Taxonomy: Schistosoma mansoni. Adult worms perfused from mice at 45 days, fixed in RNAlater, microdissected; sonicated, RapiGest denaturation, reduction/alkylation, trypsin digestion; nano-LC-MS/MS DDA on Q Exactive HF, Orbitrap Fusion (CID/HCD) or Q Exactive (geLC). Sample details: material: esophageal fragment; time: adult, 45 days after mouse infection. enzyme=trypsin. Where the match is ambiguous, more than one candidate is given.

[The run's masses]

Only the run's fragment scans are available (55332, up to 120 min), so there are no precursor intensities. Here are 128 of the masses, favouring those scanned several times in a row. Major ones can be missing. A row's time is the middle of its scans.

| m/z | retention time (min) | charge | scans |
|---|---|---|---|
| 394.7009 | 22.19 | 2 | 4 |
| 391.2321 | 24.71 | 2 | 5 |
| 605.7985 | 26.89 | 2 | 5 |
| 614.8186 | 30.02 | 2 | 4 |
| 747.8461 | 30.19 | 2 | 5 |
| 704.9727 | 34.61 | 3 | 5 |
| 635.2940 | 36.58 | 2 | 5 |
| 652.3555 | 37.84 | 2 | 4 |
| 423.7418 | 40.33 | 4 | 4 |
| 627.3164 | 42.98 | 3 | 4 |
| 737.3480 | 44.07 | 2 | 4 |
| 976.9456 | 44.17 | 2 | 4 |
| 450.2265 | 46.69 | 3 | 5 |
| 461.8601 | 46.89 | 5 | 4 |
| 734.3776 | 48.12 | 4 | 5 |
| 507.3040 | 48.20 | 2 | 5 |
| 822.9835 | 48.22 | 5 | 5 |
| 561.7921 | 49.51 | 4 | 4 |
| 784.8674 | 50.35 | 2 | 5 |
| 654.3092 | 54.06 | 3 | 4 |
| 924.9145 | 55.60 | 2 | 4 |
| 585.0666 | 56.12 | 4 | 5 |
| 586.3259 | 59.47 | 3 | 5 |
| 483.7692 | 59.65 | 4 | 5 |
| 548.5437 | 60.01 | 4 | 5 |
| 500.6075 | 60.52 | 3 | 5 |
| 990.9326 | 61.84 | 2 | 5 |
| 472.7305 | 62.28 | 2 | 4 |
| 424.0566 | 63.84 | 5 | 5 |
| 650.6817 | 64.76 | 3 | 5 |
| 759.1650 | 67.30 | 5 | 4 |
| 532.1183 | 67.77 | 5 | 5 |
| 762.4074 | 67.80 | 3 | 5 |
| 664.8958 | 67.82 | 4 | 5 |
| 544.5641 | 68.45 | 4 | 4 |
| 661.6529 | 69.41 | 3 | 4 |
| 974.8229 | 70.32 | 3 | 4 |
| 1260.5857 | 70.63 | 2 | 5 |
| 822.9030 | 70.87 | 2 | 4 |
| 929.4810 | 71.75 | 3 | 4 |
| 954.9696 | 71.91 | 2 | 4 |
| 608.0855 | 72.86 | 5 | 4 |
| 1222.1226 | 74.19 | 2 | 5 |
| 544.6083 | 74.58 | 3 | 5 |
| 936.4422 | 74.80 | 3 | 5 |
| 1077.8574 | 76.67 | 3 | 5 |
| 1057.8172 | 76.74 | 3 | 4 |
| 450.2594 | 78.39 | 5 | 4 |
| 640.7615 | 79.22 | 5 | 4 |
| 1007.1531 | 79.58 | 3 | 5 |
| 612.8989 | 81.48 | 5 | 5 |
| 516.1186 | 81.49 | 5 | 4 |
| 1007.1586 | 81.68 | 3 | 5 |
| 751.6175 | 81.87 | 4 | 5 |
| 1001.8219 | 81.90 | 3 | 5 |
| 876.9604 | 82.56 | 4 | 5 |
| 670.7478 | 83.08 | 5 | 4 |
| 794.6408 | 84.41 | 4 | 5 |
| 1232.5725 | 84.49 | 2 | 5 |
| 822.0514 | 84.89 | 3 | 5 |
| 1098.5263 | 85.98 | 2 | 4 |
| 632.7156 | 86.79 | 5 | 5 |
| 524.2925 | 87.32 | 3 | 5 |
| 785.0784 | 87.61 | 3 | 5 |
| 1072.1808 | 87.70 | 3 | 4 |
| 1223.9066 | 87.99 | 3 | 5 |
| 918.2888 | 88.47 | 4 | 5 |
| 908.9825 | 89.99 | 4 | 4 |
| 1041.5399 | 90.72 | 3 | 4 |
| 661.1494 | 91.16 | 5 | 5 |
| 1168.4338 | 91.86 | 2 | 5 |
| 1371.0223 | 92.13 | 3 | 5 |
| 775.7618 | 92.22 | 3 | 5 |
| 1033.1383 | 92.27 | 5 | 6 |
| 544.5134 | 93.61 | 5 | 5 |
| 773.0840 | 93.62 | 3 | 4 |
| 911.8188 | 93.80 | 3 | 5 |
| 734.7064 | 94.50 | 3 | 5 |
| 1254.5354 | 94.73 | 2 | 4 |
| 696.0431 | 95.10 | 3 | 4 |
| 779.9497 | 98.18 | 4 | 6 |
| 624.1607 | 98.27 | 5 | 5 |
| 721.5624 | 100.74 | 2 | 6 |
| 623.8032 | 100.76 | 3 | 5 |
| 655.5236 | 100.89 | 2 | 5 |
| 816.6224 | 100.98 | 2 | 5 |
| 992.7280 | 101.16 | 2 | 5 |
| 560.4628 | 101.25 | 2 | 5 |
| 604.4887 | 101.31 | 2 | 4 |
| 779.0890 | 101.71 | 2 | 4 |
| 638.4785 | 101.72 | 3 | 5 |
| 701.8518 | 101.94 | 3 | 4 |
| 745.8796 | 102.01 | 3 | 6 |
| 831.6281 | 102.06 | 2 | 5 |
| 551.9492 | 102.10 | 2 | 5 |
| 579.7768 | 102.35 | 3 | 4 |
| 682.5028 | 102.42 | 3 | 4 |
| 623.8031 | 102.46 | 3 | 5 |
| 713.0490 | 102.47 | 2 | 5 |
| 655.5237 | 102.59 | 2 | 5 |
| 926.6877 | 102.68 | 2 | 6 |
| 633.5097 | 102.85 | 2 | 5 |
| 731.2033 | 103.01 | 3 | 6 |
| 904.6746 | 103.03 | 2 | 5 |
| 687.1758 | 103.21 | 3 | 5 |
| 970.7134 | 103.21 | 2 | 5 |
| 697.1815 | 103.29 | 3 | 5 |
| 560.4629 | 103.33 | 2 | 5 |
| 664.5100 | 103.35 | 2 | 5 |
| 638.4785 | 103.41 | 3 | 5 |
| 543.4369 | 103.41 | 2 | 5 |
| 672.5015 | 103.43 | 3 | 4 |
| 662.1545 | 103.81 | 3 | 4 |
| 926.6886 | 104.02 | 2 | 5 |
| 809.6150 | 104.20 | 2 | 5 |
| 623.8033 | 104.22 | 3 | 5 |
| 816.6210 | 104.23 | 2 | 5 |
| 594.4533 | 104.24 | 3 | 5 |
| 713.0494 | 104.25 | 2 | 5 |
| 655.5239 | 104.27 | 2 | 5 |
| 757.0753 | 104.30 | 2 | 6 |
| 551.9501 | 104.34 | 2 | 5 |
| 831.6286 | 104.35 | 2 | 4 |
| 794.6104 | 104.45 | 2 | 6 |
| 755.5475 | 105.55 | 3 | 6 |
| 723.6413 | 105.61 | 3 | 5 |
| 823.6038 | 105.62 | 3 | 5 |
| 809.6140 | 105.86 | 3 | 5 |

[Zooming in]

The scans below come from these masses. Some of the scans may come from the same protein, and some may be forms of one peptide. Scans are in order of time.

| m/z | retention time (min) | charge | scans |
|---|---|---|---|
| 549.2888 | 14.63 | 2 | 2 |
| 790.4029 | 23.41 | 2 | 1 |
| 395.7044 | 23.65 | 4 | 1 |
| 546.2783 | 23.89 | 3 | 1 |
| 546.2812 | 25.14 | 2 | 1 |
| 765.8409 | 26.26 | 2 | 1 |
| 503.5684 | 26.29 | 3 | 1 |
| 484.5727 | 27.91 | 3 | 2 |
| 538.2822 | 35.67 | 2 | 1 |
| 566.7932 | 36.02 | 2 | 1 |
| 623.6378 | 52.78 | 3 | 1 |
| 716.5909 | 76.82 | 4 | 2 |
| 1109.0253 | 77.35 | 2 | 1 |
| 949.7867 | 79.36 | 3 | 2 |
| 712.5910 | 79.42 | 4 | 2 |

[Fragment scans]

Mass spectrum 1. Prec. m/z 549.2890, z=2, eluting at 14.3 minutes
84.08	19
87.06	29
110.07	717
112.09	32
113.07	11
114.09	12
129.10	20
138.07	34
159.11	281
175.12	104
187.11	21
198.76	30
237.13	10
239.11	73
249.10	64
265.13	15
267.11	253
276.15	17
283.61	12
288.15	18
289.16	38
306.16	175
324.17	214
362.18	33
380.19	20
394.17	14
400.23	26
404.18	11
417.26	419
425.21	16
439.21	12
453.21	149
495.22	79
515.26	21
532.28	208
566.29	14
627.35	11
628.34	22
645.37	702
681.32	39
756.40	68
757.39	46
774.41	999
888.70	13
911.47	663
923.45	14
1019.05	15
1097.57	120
Matches:
1. SVHEIDKNR - 99%
Source protein: Paramyosin (A0A3Q0KIP4)
Identified fragments:
175.12 → y1
289.16 → y2
417.26 → y3
532.28 → y4
645.37 → y5
774.41 → y6
911.47 → y7
187.11 → b2
324.17 → b3
453.21 → b4
566.29 → b5
681.32 → b6
923.45 → b8
400.23 → y3-NH3
515.26 → y4-NH3
627.35 → y5-H2O
628.34 → y5-NH3
756.40 → y6-H2O
757.39 → y6-NH3
306.16 → b3-H2O
159.11 → a2
425.21 → a4
1097.57 → prec
237.13 → VH internal
239.11 → HE-CO internal
249.10 → HE-H2O internal
267.11 → HE internal
362.18 → HEI-H2O internal
380.19 → HEI internal
495.22 → HEID internal
84.08 → imm(K-NH3)
87.06 → imm(N)
110.07 → imm(H)
112.09 → imm(R-NH3)

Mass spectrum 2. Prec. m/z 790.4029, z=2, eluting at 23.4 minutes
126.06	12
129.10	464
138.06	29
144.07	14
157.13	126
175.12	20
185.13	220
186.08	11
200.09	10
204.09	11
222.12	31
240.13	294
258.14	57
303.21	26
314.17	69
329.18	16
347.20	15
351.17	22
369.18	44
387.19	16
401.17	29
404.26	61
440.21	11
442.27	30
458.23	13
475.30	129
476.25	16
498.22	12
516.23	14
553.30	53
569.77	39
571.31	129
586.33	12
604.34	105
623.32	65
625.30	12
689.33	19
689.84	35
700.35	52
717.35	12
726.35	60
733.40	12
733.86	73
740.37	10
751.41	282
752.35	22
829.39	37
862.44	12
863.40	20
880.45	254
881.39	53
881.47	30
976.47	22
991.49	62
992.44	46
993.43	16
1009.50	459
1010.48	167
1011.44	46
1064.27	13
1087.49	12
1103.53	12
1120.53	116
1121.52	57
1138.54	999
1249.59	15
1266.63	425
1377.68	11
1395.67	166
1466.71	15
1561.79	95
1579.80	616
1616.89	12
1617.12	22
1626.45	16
Matches:
1. LAEKEEEFEATRK - 99%
Source protein: Paramyosin (A0A3Q0KIP4)
Identified fragments:
303.21 → y2
404.26 → y3
475.30 → y4
604.34 → y5
751.41 → y6
880.45 → y7
1009.50 → y8
1138.54 → y9
569.77 → y9 2+
1266.63 → y10
1395.67 → y11
1466.71 → y12
733.86 → y12 2+
185.13 → b2
314.17 → b3
442.27 → b4
571.31 → b5
700.35 → b6
829.39 → b7
976.47 → b8
717.35 → b12 2+
129.10 → y1-H2O
586.33 → y5-H2O
733.40 → y6-H2O
862.44 → y7-H2O
991.49 → y8-H2O
1120.53 → y9-H2O
1121.52 → y9-NH3
689.33 → y11-H2O 2+
553.30 → b5-H2O
1087.49 → b9-H2O
157.13 → a2
1579.80 → prec
240.13 → EK-H2O internal
258.14 → EK internal
329.18 → AEK internal
369.18 → EKE-H2O internal
387.19 → EKE internal
458.23 → AEKE internal
516.23 → EKEE internal

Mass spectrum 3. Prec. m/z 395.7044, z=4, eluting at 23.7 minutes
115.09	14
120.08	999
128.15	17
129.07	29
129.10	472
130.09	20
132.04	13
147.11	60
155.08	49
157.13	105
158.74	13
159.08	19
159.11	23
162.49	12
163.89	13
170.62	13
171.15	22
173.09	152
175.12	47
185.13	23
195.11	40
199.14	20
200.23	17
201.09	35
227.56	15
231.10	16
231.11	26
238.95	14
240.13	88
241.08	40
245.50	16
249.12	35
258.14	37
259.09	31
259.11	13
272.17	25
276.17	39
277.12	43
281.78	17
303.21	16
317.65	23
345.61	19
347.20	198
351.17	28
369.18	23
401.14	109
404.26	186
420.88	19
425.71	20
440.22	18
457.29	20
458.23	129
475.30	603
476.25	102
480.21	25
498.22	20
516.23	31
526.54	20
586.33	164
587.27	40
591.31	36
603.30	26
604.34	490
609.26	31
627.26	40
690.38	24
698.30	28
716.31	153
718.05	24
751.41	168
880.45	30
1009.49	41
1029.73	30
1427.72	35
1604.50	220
The same neutral mass as scan 2, at another charge and at about the same time. Shared peaks include that scan's b2, y2, y3, y4, y5, y6, y7 and y8.
Matches:
1. LAEKEEEFEATRK - 99%
Source protein: Paramyosin (A0A3Q0KIP4)
Identified fragments:
147.11 → y1
303.21 → y2
404.26 → y3
475.30 → y4
604.34 → y5
751.41 → y6
880.45 → y7
1009.49 → y8
185.13 → b2
129.10 → y1-H2O
130.09 → y1-NH3
457.29 → y4-H2O
586.33 → y5-H2O
157.13 → a2
155.08 → AT-H2O internal
173.09 → AT internal
201.09 → AE internal
231.10 → EE-CO internal
240.13 → EK-H2O internal
241.08 → EE-H2O internal
249.12 → EF-CO internal
258.14 → EK internal
259.09 → EE internal
259.11 → EF-H2O internal
277.12 → EF internal
458.23 → EATR internal
516.23 → EKEE internal
120.08 → imm(F)

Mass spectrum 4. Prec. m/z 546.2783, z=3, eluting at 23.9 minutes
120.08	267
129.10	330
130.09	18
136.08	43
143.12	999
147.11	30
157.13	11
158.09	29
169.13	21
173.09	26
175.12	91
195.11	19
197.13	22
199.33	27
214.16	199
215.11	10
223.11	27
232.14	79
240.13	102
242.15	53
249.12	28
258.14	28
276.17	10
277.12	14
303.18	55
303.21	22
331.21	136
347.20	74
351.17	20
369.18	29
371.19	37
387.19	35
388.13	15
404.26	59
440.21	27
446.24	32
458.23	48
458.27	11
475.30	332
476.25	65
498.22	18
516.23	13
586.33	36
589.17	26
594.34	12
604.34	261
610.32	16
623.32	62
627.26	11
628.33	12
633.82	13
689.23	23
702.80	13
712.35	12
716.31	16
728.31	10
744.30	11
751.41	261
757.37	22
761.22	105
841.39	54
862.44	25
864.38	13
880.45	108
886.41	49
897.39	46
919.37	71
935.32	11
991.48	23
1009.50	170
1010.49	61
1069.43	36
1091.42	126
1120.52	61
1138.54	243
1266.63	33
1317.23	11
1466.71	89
Against scan 2, this peptide measures about 57.02 Da heavier. Shared peaks include scan 2's y4, y5, y6, y7, y8, y9, y10 and y12. Moved by the same mass: scan 2's b2 to 242.15, b3 to 371.19, b5 to 628.33, b6 to 757.37, b7 to 886.41.
Matches:
1. [+57.0215]-LAEKEEEFEATRK - 90%
Source protein: Paramyosin (A0A3Q0KIP4)
Identified fragments:
147.11 → y1
303.21 → y2
404.26 → y3
475.30 → y4
604.34 → y5
751.41 → y6
880.45 → y7
1009.50 → y8
1138.54 → y9
1266.63 → y10
633.82 → y10 2+
1466.71 → y12
242.15 → b2
371.19 → b3
628.33 → b5
757.37 → b6
886.41 → b7
129.10 → y1-H2O
130.09 → y1-NH3
458.27 → y4-NH3
586.33 → y5-H2O
862.44 → y7-H2O
991.48 → y8-H2O
1120.52 → y9-H2O
610.32 → b5-H2O
143.12 → a1
214.16 → a2
173.09 → AT internal
240.13 → EK-H2O internal
249.12 → EF-CO internal
258.14 → EK internal
277.12 → EF internal
369.18 → EKE-H2O internal
387.19 → EKE internal
388.13 → EEE internal
458.23 → AEKE internal
516.23 → EKEE internal
120.08 → imm(F)

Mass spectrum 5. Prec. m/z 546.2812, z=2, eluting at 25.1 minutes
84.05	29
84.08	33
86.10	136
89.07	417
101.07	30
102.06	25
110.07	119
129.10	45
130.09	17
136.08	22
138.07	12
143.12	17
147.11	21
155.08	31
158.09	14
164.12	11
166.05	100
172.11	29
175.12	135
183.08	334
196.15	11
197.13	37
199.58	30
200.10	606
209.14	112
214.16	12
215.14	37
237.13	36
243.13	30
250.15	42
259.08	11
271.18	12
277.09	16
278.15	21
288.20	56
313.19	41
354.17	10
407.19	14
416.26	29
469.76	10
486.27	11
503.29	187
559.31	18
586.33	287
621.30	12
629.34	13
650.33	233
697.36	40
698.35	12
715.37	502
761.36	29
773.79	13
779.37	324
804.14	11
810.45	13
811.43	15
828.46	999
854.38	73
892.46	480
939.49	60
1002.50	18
Matches:
1. AQLEM[+15.9949]SQIR - 99%
Source protein: Paramyosin (A0A3Q0KIP4)
Identified fragments:
175.12 → y1
288.20 → y2
416.26 → y3
503.29 → y4
650.33 → y5
779.37 → y6
892.46 → y7
200.10 → b2
313.19 → b3
158.09 → y1-NH3
271.18 → y2-NH3
486.27 → y4-NH3
586.33 → y5-CH4SO
715.37 → y6-CH4SO
761.36 → y6-H2O
828.46 → y7-CH4SO
1002.50 → y8-H2O
183.08 → b2-NH3
172.11 → a2
215.14 → LE-CO internal
243.13 → LE internal
259.08 → EM[+15.9949]-H2O internal
277.09 → EM[+15.9949] internal
84.05 → imm(E-H2O)
86.10 → imm(L/I)
101.07 → imm(Q)
102.06 → imm(E)

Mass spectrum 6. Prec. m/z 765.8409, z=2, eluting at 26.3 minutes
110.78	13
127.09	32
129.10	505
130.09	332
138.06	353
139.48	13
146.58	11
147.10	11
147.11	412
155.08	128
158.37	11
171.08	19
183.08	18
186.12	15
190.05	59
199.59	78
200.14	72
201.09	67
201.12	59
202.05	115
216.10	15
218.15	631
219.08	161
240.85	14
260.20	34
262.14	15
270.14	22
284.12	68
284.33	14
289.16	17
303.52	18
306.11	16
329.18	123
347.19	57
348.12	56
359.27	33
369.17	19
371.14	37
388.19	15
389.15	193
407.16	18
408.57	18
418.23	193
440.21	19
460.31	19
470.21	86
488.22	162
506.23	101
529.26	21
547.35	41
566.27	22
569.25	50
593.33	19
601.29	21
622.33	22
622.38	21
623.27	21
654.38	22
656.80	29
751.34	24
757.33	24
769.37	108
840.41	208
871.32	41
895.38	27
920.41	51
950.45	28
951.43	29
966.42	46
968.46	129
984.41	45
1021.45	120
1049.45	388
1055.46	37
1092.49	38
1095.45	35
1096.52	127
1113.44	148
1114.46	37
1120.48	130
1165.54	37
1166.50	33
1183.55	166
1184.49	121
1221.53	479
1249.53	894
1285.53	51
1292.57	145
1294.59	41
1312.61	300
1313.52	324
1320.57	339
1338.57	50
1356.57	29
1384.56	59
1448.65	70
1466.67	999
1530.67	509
Matches:
1. AM[+15.9949]ESQQASLEAEAK with a sodium ion in place of a proton (+21.982 Da); the site is not settled - 90%
Source protein: Paramyosin (A0A3Q0KIP4)
Identified fragments:
147.11 → y1
218.15 → y2
347.19 → y3
418.23 → y4
569.25 → y5
769.37 → y7
840.41 → y8
968.46 → y9
1096.52 → y10
1183.55 → y11
1312.61 → y12
656.80 → y12 2+
219.08 → b2
348.12 → b3
1113.44 → b10
1184.49 → b11
1313.52 → b12
1384.56 → b13
129.10 → y1-H2O
130.09 → y1-NH3
200.14 → y2-H2O
201.12 → y2-NH3
329.18 → y3-H2O
950.45 → y9-H2O
951.43 → y9-NH3
1165.54 → y11-H2O
1294.59 → y12-H2O
155.08 → b2-CH4SO
284.12 → b3-CH4SO
1049.45 → b10-CH4SO
1095.45 → b10-H2O
1120.48 → b11-CH4SO
1249.53 → b12-CH4SO
1320.57 → b13-CH4SO
1285.53 → a12
1356.57 → a13
757.33 → prec-NH3 2+
1530.67 → prec

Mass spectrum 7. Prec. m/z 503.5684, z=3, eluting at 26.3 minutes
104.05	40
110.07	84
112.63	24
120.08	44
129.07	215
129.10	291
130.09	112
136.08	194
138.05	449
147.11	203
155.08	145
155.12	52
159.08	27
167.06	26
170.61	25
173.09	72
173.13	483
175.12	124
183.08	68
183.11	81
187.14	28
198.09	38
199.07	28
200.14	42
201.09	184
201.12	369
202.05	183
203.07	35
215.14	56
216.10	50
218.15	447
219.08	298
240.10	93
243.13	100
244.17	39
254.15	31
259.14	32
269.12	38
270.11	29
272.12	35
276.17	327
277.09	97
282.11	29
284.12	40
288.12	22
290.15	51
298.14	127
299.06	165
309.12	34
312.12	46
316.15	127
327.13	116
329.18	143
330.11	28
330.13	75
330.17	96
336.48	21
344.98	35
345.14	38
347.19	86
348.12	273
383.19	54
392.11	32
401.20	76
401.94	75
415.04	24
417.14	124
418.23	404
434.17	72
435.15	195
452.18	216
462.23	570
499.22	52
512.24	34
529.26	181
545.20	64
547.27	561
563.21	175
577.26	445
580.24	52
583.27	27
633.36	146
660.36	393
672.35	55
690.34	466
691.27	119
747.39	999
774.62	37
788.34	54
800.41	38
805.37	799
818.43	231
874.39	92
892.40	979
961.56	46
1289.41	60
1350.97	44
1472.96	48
Relative to scan 6, the neutral mass is about 21.98 Da lighter. Recurring here: scan 6's b2, b3, y1, y2, y3 and y4. Moved by the same mass: scan 6's y5 to 547.27, y7 to 747.39, y8 to 818.43.
Matches:
1. AM[+15.9949]ESQQASLEAEAK - 99%
Source protein: Paramyosin (A0A3Q0KIP4)
Identified fragments:
147.11 → y1
218.15 → y2
347.19 → y3
418.23 → y4
547.27 → y5
660.36 → y6
747.39 → y7
818.43 → y8
219.08 → b2
348.12 → b3
435.15 → b4
563.21 → b5
691.27 → b6
129.10 → y1-H2O
130.09 → y1-NH3
200.14 → y2-H2O
201.12 → y2-NH3
329.18 → y3-H2O
330.17 → y3-NH3
401.20 → y4-NH3
529.26 → y5-H2O
800.41 → y8-H2O
155.08 → b2-CH4SO
284.12 → b3-CH4SO
330.11 → b3-H2O
417.14 → b4-H2O
499.22 → b5-CH4SO
545.20 → b5-H2O
272.12 → AEA internal
312.12 → EAE-H2O internal
327.13 → ESQ-H2O internal
330.13 → EAE internal
345.14 → ESQ internal
104.05 → imm(M)
Likely also present: LSDLDGETR (2+), giving y1 175.12, y2 276.17, b3 316.15, y4 462.23, y5 577.26, y6 690.34, y7 805.37, y8 892.40

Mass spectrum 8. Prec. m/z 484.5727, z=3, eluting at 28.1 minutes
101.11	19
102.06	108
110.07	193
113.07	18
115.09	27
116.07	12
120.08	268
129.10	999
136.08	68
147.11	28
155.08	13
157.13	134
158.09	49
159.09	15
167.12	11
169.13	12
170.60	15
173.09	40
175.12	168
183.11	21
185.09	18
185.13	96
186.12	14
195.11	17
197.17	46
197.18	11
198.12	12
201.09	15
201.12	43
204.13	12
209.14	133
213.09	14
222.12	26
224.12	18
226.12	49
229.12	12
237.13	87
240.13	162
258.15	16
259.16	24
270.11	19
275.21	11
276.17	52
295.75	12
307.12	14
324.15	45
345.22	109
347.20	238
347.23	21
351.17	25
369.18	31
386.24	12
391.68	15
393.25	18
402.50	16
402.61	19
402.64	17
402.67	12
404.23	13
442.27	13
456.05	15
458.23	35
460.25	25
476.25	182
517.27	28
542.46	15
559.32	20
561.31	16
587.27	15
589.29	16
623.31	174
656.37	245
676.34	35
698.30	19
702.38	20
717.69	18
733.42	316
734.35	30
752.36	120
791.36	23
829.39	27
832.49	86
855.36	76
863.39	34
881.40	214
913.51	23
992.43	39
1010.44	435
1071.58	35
Compared with scan 3, this peptide measures about 128.09 Da lighter. Recurring here: that scan's b2. Moved by the same mass: that scan's y2 to 175.12 (y1 here), y3 to 276.17 (y2 here), y4 to 347.20 (y3 here), y5 to 476.25 (y4 here), y6 to 623.31 (y5 here).
Matches:
1. LAEKEEEFEATR - 99%
Source protein: Paramyosin (A0A3Q0KIP4)
Identified fragments:
175.12 → y1
276.17 → y2
347.20 → y3
476.25 → y4
623.31 → y5
752.36 → y6
881.40 → y7
1010.44 → y8
185.13 → b2
442.27 → b4
829.39 → b7
158.09 → y1-NH3
458.23 → y4-H2O
734.35 → y6-H2O
863.39 → y7-H2O
992.43 → y8-H2O
167.12 → b2-H2O
157.13 → a2
101.11 → imm(K)
102.06 → imm(E)
120.08 → imm(F)

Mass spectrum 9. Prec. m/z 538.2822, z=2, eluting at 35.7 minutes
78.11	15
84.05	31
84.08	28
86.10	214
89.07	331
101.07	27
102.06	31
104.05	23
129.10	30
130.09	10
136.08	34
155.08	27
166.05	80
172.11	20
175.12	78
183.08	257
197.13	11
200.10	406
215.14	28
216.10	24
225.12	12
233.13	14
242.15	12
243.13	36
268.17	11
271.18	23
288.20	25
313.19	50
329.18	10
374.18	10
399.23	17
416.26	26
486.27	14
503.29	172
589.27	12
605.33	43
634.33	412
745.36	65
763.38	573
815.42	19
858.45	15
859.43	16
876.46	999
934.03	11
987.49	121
Relative to scan 5, this peptide measures about 16.00 Da lighter. Recurring here: that scan's b2, b3, y1, y2, y3 and y4. Shifted by that mass: scan 5's y5 to 634.33, y6 to 763.38, y7 to 876.46.
Matches:
1. AQLEMSQIR - 99%
Source protein: Paramyosin (A0A3Q0KIP4)
Identified fragments:
175.12 → y1
288.20 → y2
416.26 → y3
503.29 → y4
634.33 → y5
763.38 → y6
876.46 → y7
200.10 → b2
313.19 → b3
271.18 → y2-NH3
399.23 → y3-NH3
486.27 → y4-NH3
745.36 → y6-H2O
858.45 → y7-H2O
859.43 → y7-NH3
987.49 → y8-NH3
183.08 → b2-NH3
172.11 → a2
215.14 → LE-CO internal
216.10 → SQ internal
225.12 → LE-H2O internal
242.15 → QL internal
243.13 → LE internal
329.18 → SQI internal
374.18 → LEM internal
84.05 → imm(E-H2O)
86.10 → imm(L/I)
101.07 → imm(Q)
102.06 → imm(E)
104.05 → imm(M)

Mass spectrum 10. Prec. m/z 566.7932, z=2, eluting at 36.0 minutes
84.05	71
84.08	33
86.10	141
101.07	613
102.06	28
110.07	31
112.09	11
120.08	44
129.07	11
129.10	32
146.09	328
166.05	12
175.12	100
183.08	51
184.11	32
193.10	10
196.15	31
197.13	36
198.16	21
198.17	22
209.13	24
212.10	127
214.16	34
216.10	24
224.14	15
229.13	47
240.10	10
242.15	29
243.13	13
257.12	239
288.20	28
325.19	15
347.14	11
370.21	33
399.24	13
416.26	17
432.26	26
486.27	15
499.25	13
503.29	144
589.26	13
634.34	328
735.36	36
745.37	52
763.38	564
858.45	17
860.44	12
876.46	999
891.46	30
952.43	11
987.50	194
Relative to scan 9, this peptide measures about 57.02 Da heavier. The peaks in common include that scan's y1, y2, y3, y4, y5, y6 and y7. Shifted by that mass: that scan's b2 to 257.12, b3 to 370.21.
Matches:
1. [+57.0215]-AQLEMSQIR - 90%
Source protein: Paramyosin (A0A3Q0KIP4)
Identified fragments:
175.12 → y1
288.20 → y2
416.26 → y3
503.29 → y4
634.34 → y5
763.38 → y6
876.46 → y7
129.07 → b1
257.12 → b2
370.21 → b3
499.25 → b4
399.24 → y3-NH3
486.27 → y4-NH3
745.37 → y6-H2O
858.45 → y7-H2O
987.50 → y8-NH3
240.10 → b2-NH3
101.07 → a1
229.13 → a2
214.16 → QL-CO internal
216.10 → SQ internal
242.15 → QL internal
243.13 → LE internal
347.14 → MSQ internal
84.05 → imm(E-H2O)
86.10 → imm(L/I)
102.06 → imm(E)
112.09 → imm(R-NH3)

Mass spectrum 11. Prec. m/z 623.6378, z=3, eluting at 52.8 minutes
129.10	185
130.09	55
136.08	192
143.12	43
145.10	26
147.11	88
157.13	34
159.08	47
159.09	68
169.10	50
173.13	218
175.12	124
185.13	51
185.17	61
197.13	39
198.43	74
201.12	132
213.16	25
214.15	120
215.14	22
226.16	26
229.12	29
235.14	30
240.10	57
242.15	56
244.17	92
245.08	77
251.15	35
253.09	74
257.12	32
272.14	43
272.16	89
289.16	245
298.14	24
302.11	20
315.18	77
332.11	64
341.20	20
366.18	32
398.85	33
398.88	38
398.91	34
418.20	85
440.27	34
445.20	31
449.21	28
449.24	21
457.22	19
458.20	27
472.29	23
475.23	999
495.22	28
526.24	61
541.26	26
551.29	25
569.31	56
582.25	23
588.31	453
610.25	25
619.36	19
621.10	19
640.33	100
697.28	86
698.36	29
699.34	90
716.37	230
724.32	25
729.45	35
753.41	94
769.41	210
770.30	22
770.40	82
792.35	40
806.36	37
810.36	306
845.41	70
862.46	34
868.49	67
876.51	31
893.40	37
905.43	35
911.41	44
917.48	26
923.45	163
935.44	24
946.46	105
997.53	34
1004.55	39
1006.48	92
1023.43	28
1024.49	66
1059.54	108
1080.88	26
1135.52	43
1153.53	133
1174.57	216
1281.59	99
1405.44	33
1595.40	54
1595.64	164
Matches:
1. LSDEIHDLTEQLGEGGR - 99%
Source protein: Paramyosin (A0A3Q0KIP4)
Identified fragments:
175.12 → y1
289.16 → y3
418.20 → y4
475.23 → y5
588.31 → y6
716.37 → y7
845.41 → y8
946.46 → y9
1059.54 → y10
1174.57 → y11
201.12 → b2
445.20 → b4
810.36 → b7
923.45 → b8
1024.49 → b9
1153.53 → b10
1281.59 → b11
272.14 → y3-NH3
457.22 → y5-H2O
458.20 → y5-NH3
698.36 → y7-H2O
699.34 → y7-NH3
298.14 → b3-H2O
792.35 → b7-H2O
905.43 → b8-H2O
1006.48 → b9-H2O
1135.52 → b10-H2O
173.13 → a2
197.13 → LT-H2O internal
214.15 → QL-CO internal
215.14 → LT internal
229.12 → DL internal
242.15 → QL internal
245.08 → DE internal
251.15 → IH internal
253.09 → HD internal
332.11 → SDE internal
366.18 → IHD internal
495.22 → DEIH internal

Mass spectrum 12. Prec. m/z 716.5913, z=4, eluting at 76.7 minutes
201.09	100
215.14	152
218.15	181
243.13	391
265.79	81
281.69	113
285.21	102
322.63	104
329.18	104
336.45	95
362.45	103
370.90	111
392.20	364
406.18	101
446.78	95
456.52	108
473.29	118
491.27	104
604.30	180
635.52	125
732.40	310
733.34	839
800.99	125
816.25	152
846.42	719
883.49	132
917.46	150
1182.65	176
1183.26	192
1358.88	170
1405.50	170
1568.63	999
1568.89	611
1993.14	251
Matches:
1. LEM[+15.9949]EKEELQAALEEAESALEQEEAK - 90%
Source protein: Paramyosin (A0A3Q0KIP4)
Identified fragments:
218.15 → y2
604.30 → y5
733.34 → y6
846.42 → y7
917.46 → y8
243.13 → b2
329.18 → y3-H2O
215.14 → a2

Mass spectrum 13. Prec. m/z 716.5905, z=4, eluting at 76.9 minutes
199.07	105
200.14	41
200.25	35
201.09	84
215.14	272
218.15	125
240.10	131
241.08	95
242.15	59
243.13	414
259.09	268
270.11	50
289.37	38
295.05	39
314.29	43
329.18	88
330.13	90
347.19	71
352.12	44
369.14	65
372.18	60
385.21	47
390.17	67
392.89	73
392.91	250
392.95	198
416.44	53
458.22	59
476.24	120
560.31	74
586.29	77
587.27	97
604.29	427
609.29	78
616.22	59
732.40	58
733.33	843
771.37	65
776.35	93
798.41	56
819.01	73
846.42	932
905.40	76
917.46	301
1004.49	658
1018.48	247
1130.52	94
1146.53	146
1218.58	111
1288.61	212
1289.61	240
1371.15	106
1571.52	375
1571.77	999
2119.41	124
Same precursor as scan 12 and at about the same time. Recurring here: that scan's b2, y2, y5, y6, y7 and y8.
Matches:
1. LEM[+15.9949]EKEELQAALEEAESALEQEEAK - 99%
Source protein: Paramyosin (A0A3Q0KIP4)
Identified fragments:
218.15 → y2
347.19 → y3
476.24 → y4
604.29 → y5
733.33 → y6
846.42 → y7
917.46 → y8
1004.49 → y9
243.13 → b2
390.17 → b3
776.35 → b6
905.40 → b7
1018.48 → b8
1146.53 → b9
609.29 → b10 2+
1288.61 → b11
1130.52 → b20 2+
200.14 → y2-H2O
329.18 → y3-H2O
458.22 → y4-H2O
586.29 → y5-H2O
587.27 → y5-NH3
215.14 → a2
201.09 → EA internal
241.08 → EE-H2O internal
242.15 → LQ internal
259.09 → EE internal
330.13 → EEA internal
372.18 → EEL internal
385.21 → AALE internal
1289.61 → b11 iso1

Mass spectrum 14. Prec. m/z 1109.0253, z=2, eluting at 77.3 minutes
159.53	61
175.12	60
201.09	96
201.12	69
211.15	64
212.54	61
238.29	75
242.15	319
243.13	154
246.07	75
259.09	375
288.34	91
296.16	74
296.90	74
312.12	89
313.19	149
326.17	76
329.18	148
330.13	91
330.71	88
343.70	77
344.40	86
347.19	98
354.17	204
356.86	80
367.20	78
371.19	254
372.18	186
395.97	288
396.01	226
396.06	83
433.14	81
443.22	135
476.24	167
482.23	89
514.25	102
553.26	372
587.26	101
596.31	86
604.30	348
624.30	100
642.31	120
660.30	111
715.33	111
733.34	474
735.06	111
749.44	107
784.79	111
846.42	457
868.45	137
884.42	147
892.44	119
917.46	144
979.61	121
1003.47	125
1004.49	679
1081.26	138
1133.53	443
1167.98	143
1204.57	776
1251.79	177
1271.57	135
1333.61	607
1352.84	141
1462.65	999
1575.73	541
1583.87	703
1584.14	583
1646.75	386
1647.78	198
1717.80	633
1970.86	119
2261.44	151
Against scan 13, this peptide measures about 646.30 Da lighter. The peaks in common include that scan's y3, y4, y5, y6, y7, y8 and y9. Shifted by that mass: that scan's b7 to 259.09 (b2 here), b8 to 372.18 (b3 here), b11 to 642.31 (b6 here).
Matches:
1. EELQAALEEAESALEQEEAK - 99%
Source protein: Paramyosin (A0A3Q0KIP4)
Identified fragments:
347.19 → y3
476.24 → y4
604.30 → y5
733.34 → y6
846.42 → y7
917.46 → y8
1004.49 → y9
1133.53 → y10
1204.57 → y11
1333.61 → y12
1462.65 → y13
1575.73 → y14
1717.80 → y16
259.09 → b2
372.18 → b3
642.31 → b6
201.12 → y2-NH3
329.18 → y3-H2O
587.26 → y5-NH3
715.33 → y6-H2O
354.17 → b3-H2O
482.23 → b4-H2O
553.26 → b5-H2O
624.30 → b6-H2O
201.09 → EA internal
242.15 → LQ internal
243.13 → EL internal
312.12 → EEA-H2O internal
313.19 → LQA internal
330.13 → EEA internal
371.19 → ELQ internal
443.22 → ALEE internal

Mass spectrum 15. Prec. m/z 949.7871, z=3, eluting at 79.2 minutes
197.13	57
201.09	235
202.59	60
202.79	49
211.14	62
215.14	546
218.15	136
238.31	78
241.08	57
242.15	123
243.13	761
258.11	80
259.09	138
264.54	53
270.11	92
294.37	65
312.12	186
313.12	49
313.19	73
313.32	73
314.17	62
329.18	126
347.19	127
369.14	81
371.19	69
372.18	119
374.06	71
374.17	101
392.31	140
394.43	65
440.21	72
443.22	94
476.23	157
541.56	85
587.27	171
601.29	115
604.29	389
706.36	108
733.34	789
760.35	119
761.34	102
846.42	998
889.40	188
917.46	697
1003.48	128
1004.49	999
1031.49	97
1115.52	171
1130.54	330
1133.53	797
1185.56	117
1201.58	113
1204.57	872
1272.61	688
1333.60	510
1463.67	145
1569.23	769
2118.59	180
Relative to scan 13, the neutral mass is about 15.99 Da lighter. Shared peaks include scan 13's y2, y3, y4, y5, y6, y7, y8 and y9. Moved by the same mass, divided by the ion's charge: scan 13's b3 to 374.17, b6 to 760.35, b7 to 889.40, b9 to 1130.54, b10 2+ to 601.29.
Matches:
1. LEMEKEELQAALEEAESALEQEEAK - 99%
Source protein: Paramyosin (A0A3Q0KIP4)
Identified fragments:
218.15 → y2
347.19 → y3
476.23 → y4
604.29 → y5
733.34 → y6
846.42 → y7
917.46 → y8
1004.49 → y9
1133.53 → y10
1204.57 → y11
1333.60 → y12
243.13 → b2
374.17 → b3
760.35 → b6
889.40 → b7
1130.54 → b9
1201.58 → b10
601.29 → b10 2+
1272.61 → b11
329.18 → y3-H2O
587.27 → y5-NH3
1115.52 → y10-H2O
215.14 → a2
201.09 → EA internal
241.08 → EE-H2O internal
242.15 → LQ internal
258.11 → EQ internal
259.09 → EE internal
313.19 → LQA internal
314.17 → ALE internal
371.19 → ELQ internal
372.18 → EEL internal
443.22 → ALEE internal

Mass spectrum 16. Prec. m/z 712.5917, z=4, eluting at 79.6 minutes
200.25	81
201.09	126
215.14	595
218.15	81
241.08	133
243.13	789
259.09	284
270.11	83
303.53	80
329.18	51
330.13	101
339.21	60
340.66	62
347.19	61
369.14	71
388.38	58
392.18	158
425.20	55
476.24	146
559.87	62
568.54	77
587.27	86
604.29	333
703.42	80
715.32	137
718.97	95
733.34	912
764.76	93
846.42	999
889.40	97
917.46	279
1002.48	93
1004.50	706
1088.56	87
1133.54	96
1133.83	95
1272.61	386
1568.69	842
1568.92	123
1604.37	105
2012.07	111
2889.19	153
The same neutral mass as scan 15, in a different charge state and at about the same time. Recurring here: that scan's y3, y4, y5, y6, y7, y8, y9 and y10.
Matches:
1. LEMEKEELQAALEEAESALEQEEAK - 99%
Source protein: Paramyosin (A0A3Q0KIP4)
Identified fragments:
218.15 → y2
347.19 → y3
476.24 → y4
604.29 → y5
733.34 → y6
846.42 → y7
917.46 → y8
1004.50 → y9
1133.54 → y10
243.13 → b2
889.40 → b7
1002.48 → b8
1272.61 → b11
329.18 → y3-H2O
587.27 → y5-NH3
715.32 → y6-H2O
215.14 → a2
201.09 → EA internal
241.08 → EE-H2O internal
259.09 → EE internal
330.13 → EEA internal

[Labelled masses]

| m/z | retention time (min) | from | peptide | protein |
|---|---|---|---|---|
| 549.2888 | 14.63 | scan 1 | SVHEIDKNR | Paramyosin (A0A3Q0KIP4) |
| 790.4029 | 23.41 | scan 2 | LAEKEEEFEATRK | Paramyosin (A0A3Q0KIP4) |
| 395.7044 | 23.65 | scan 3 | LAEKEEEFEATRK | Paramyosin (A0A3Q0KIP4) |
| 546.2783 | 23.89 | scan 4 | [+57.0215]-LAEKEEEFEATRK | Paramyosin (A0A3Q0KIP4) |
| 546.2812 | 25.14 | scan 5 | AQLEM[+15.9949]SQIR | Paramyosin (A0A3Q0KIP4) |
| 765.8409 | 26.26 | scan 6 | AM[+15.9949]ESQQASLEAEAK with a sodium ion in place of a proton (+21.982 Da) (unlocalised) | Paramyosin (A0A3Q0KIP4) |
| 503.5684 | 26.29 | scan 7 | AM[+15.9949]ESQQASLEAEAK | Paramyosin (A0A3Q0KIP4) |
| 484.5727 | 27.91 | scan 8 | LAEKEEEFEATR | Paramyosin (A0A3Q0KIP4) |
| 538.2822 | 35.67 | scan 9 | AQLEMSQIR | Paramyosin (A0A3Q0KIP4) |
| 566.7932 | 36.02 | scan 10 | [+57.0215]-AQLEMSQIR | Paramyosin (A0A3Q0KIP4) |
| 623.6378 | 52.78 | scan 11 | LSDEIHDLTEQLGEGGR | Paramyosin (A0A3Q0KIP4) |
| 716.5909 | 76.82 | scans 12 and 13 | LEM[+15.9949]EKEELQAALEEAESALEQEEAK | Paramyosin (A0A3Q0KIP4) |
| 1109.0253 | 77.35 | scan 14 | EELQAALEEAESALEQEEAK | Paramyosin (A0A3Q0KIP4) |
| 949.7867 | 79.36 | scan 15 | LEMEKEELQAALEEAESALEQEEAK | Paramyosin (A0A3Q0KIP4) |
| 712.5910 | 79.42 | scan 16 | LEMEKEELQAALEEAESALEQEEAK | Paramyosin (A0A3Q0KIP4) |

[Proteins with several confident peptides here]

- Scans 1, 2, 3, 4, 5, 6, 7, 8, 9, 10, 11, 12, 13, 14, 15 and 16: 8 peptides of Paramyosin (A0A3Q0KIP4). These scans cover residues 1491-1516, 1519-1543, 1547-1555, 1562-1574 and 1579-1592 of its 1946 residues.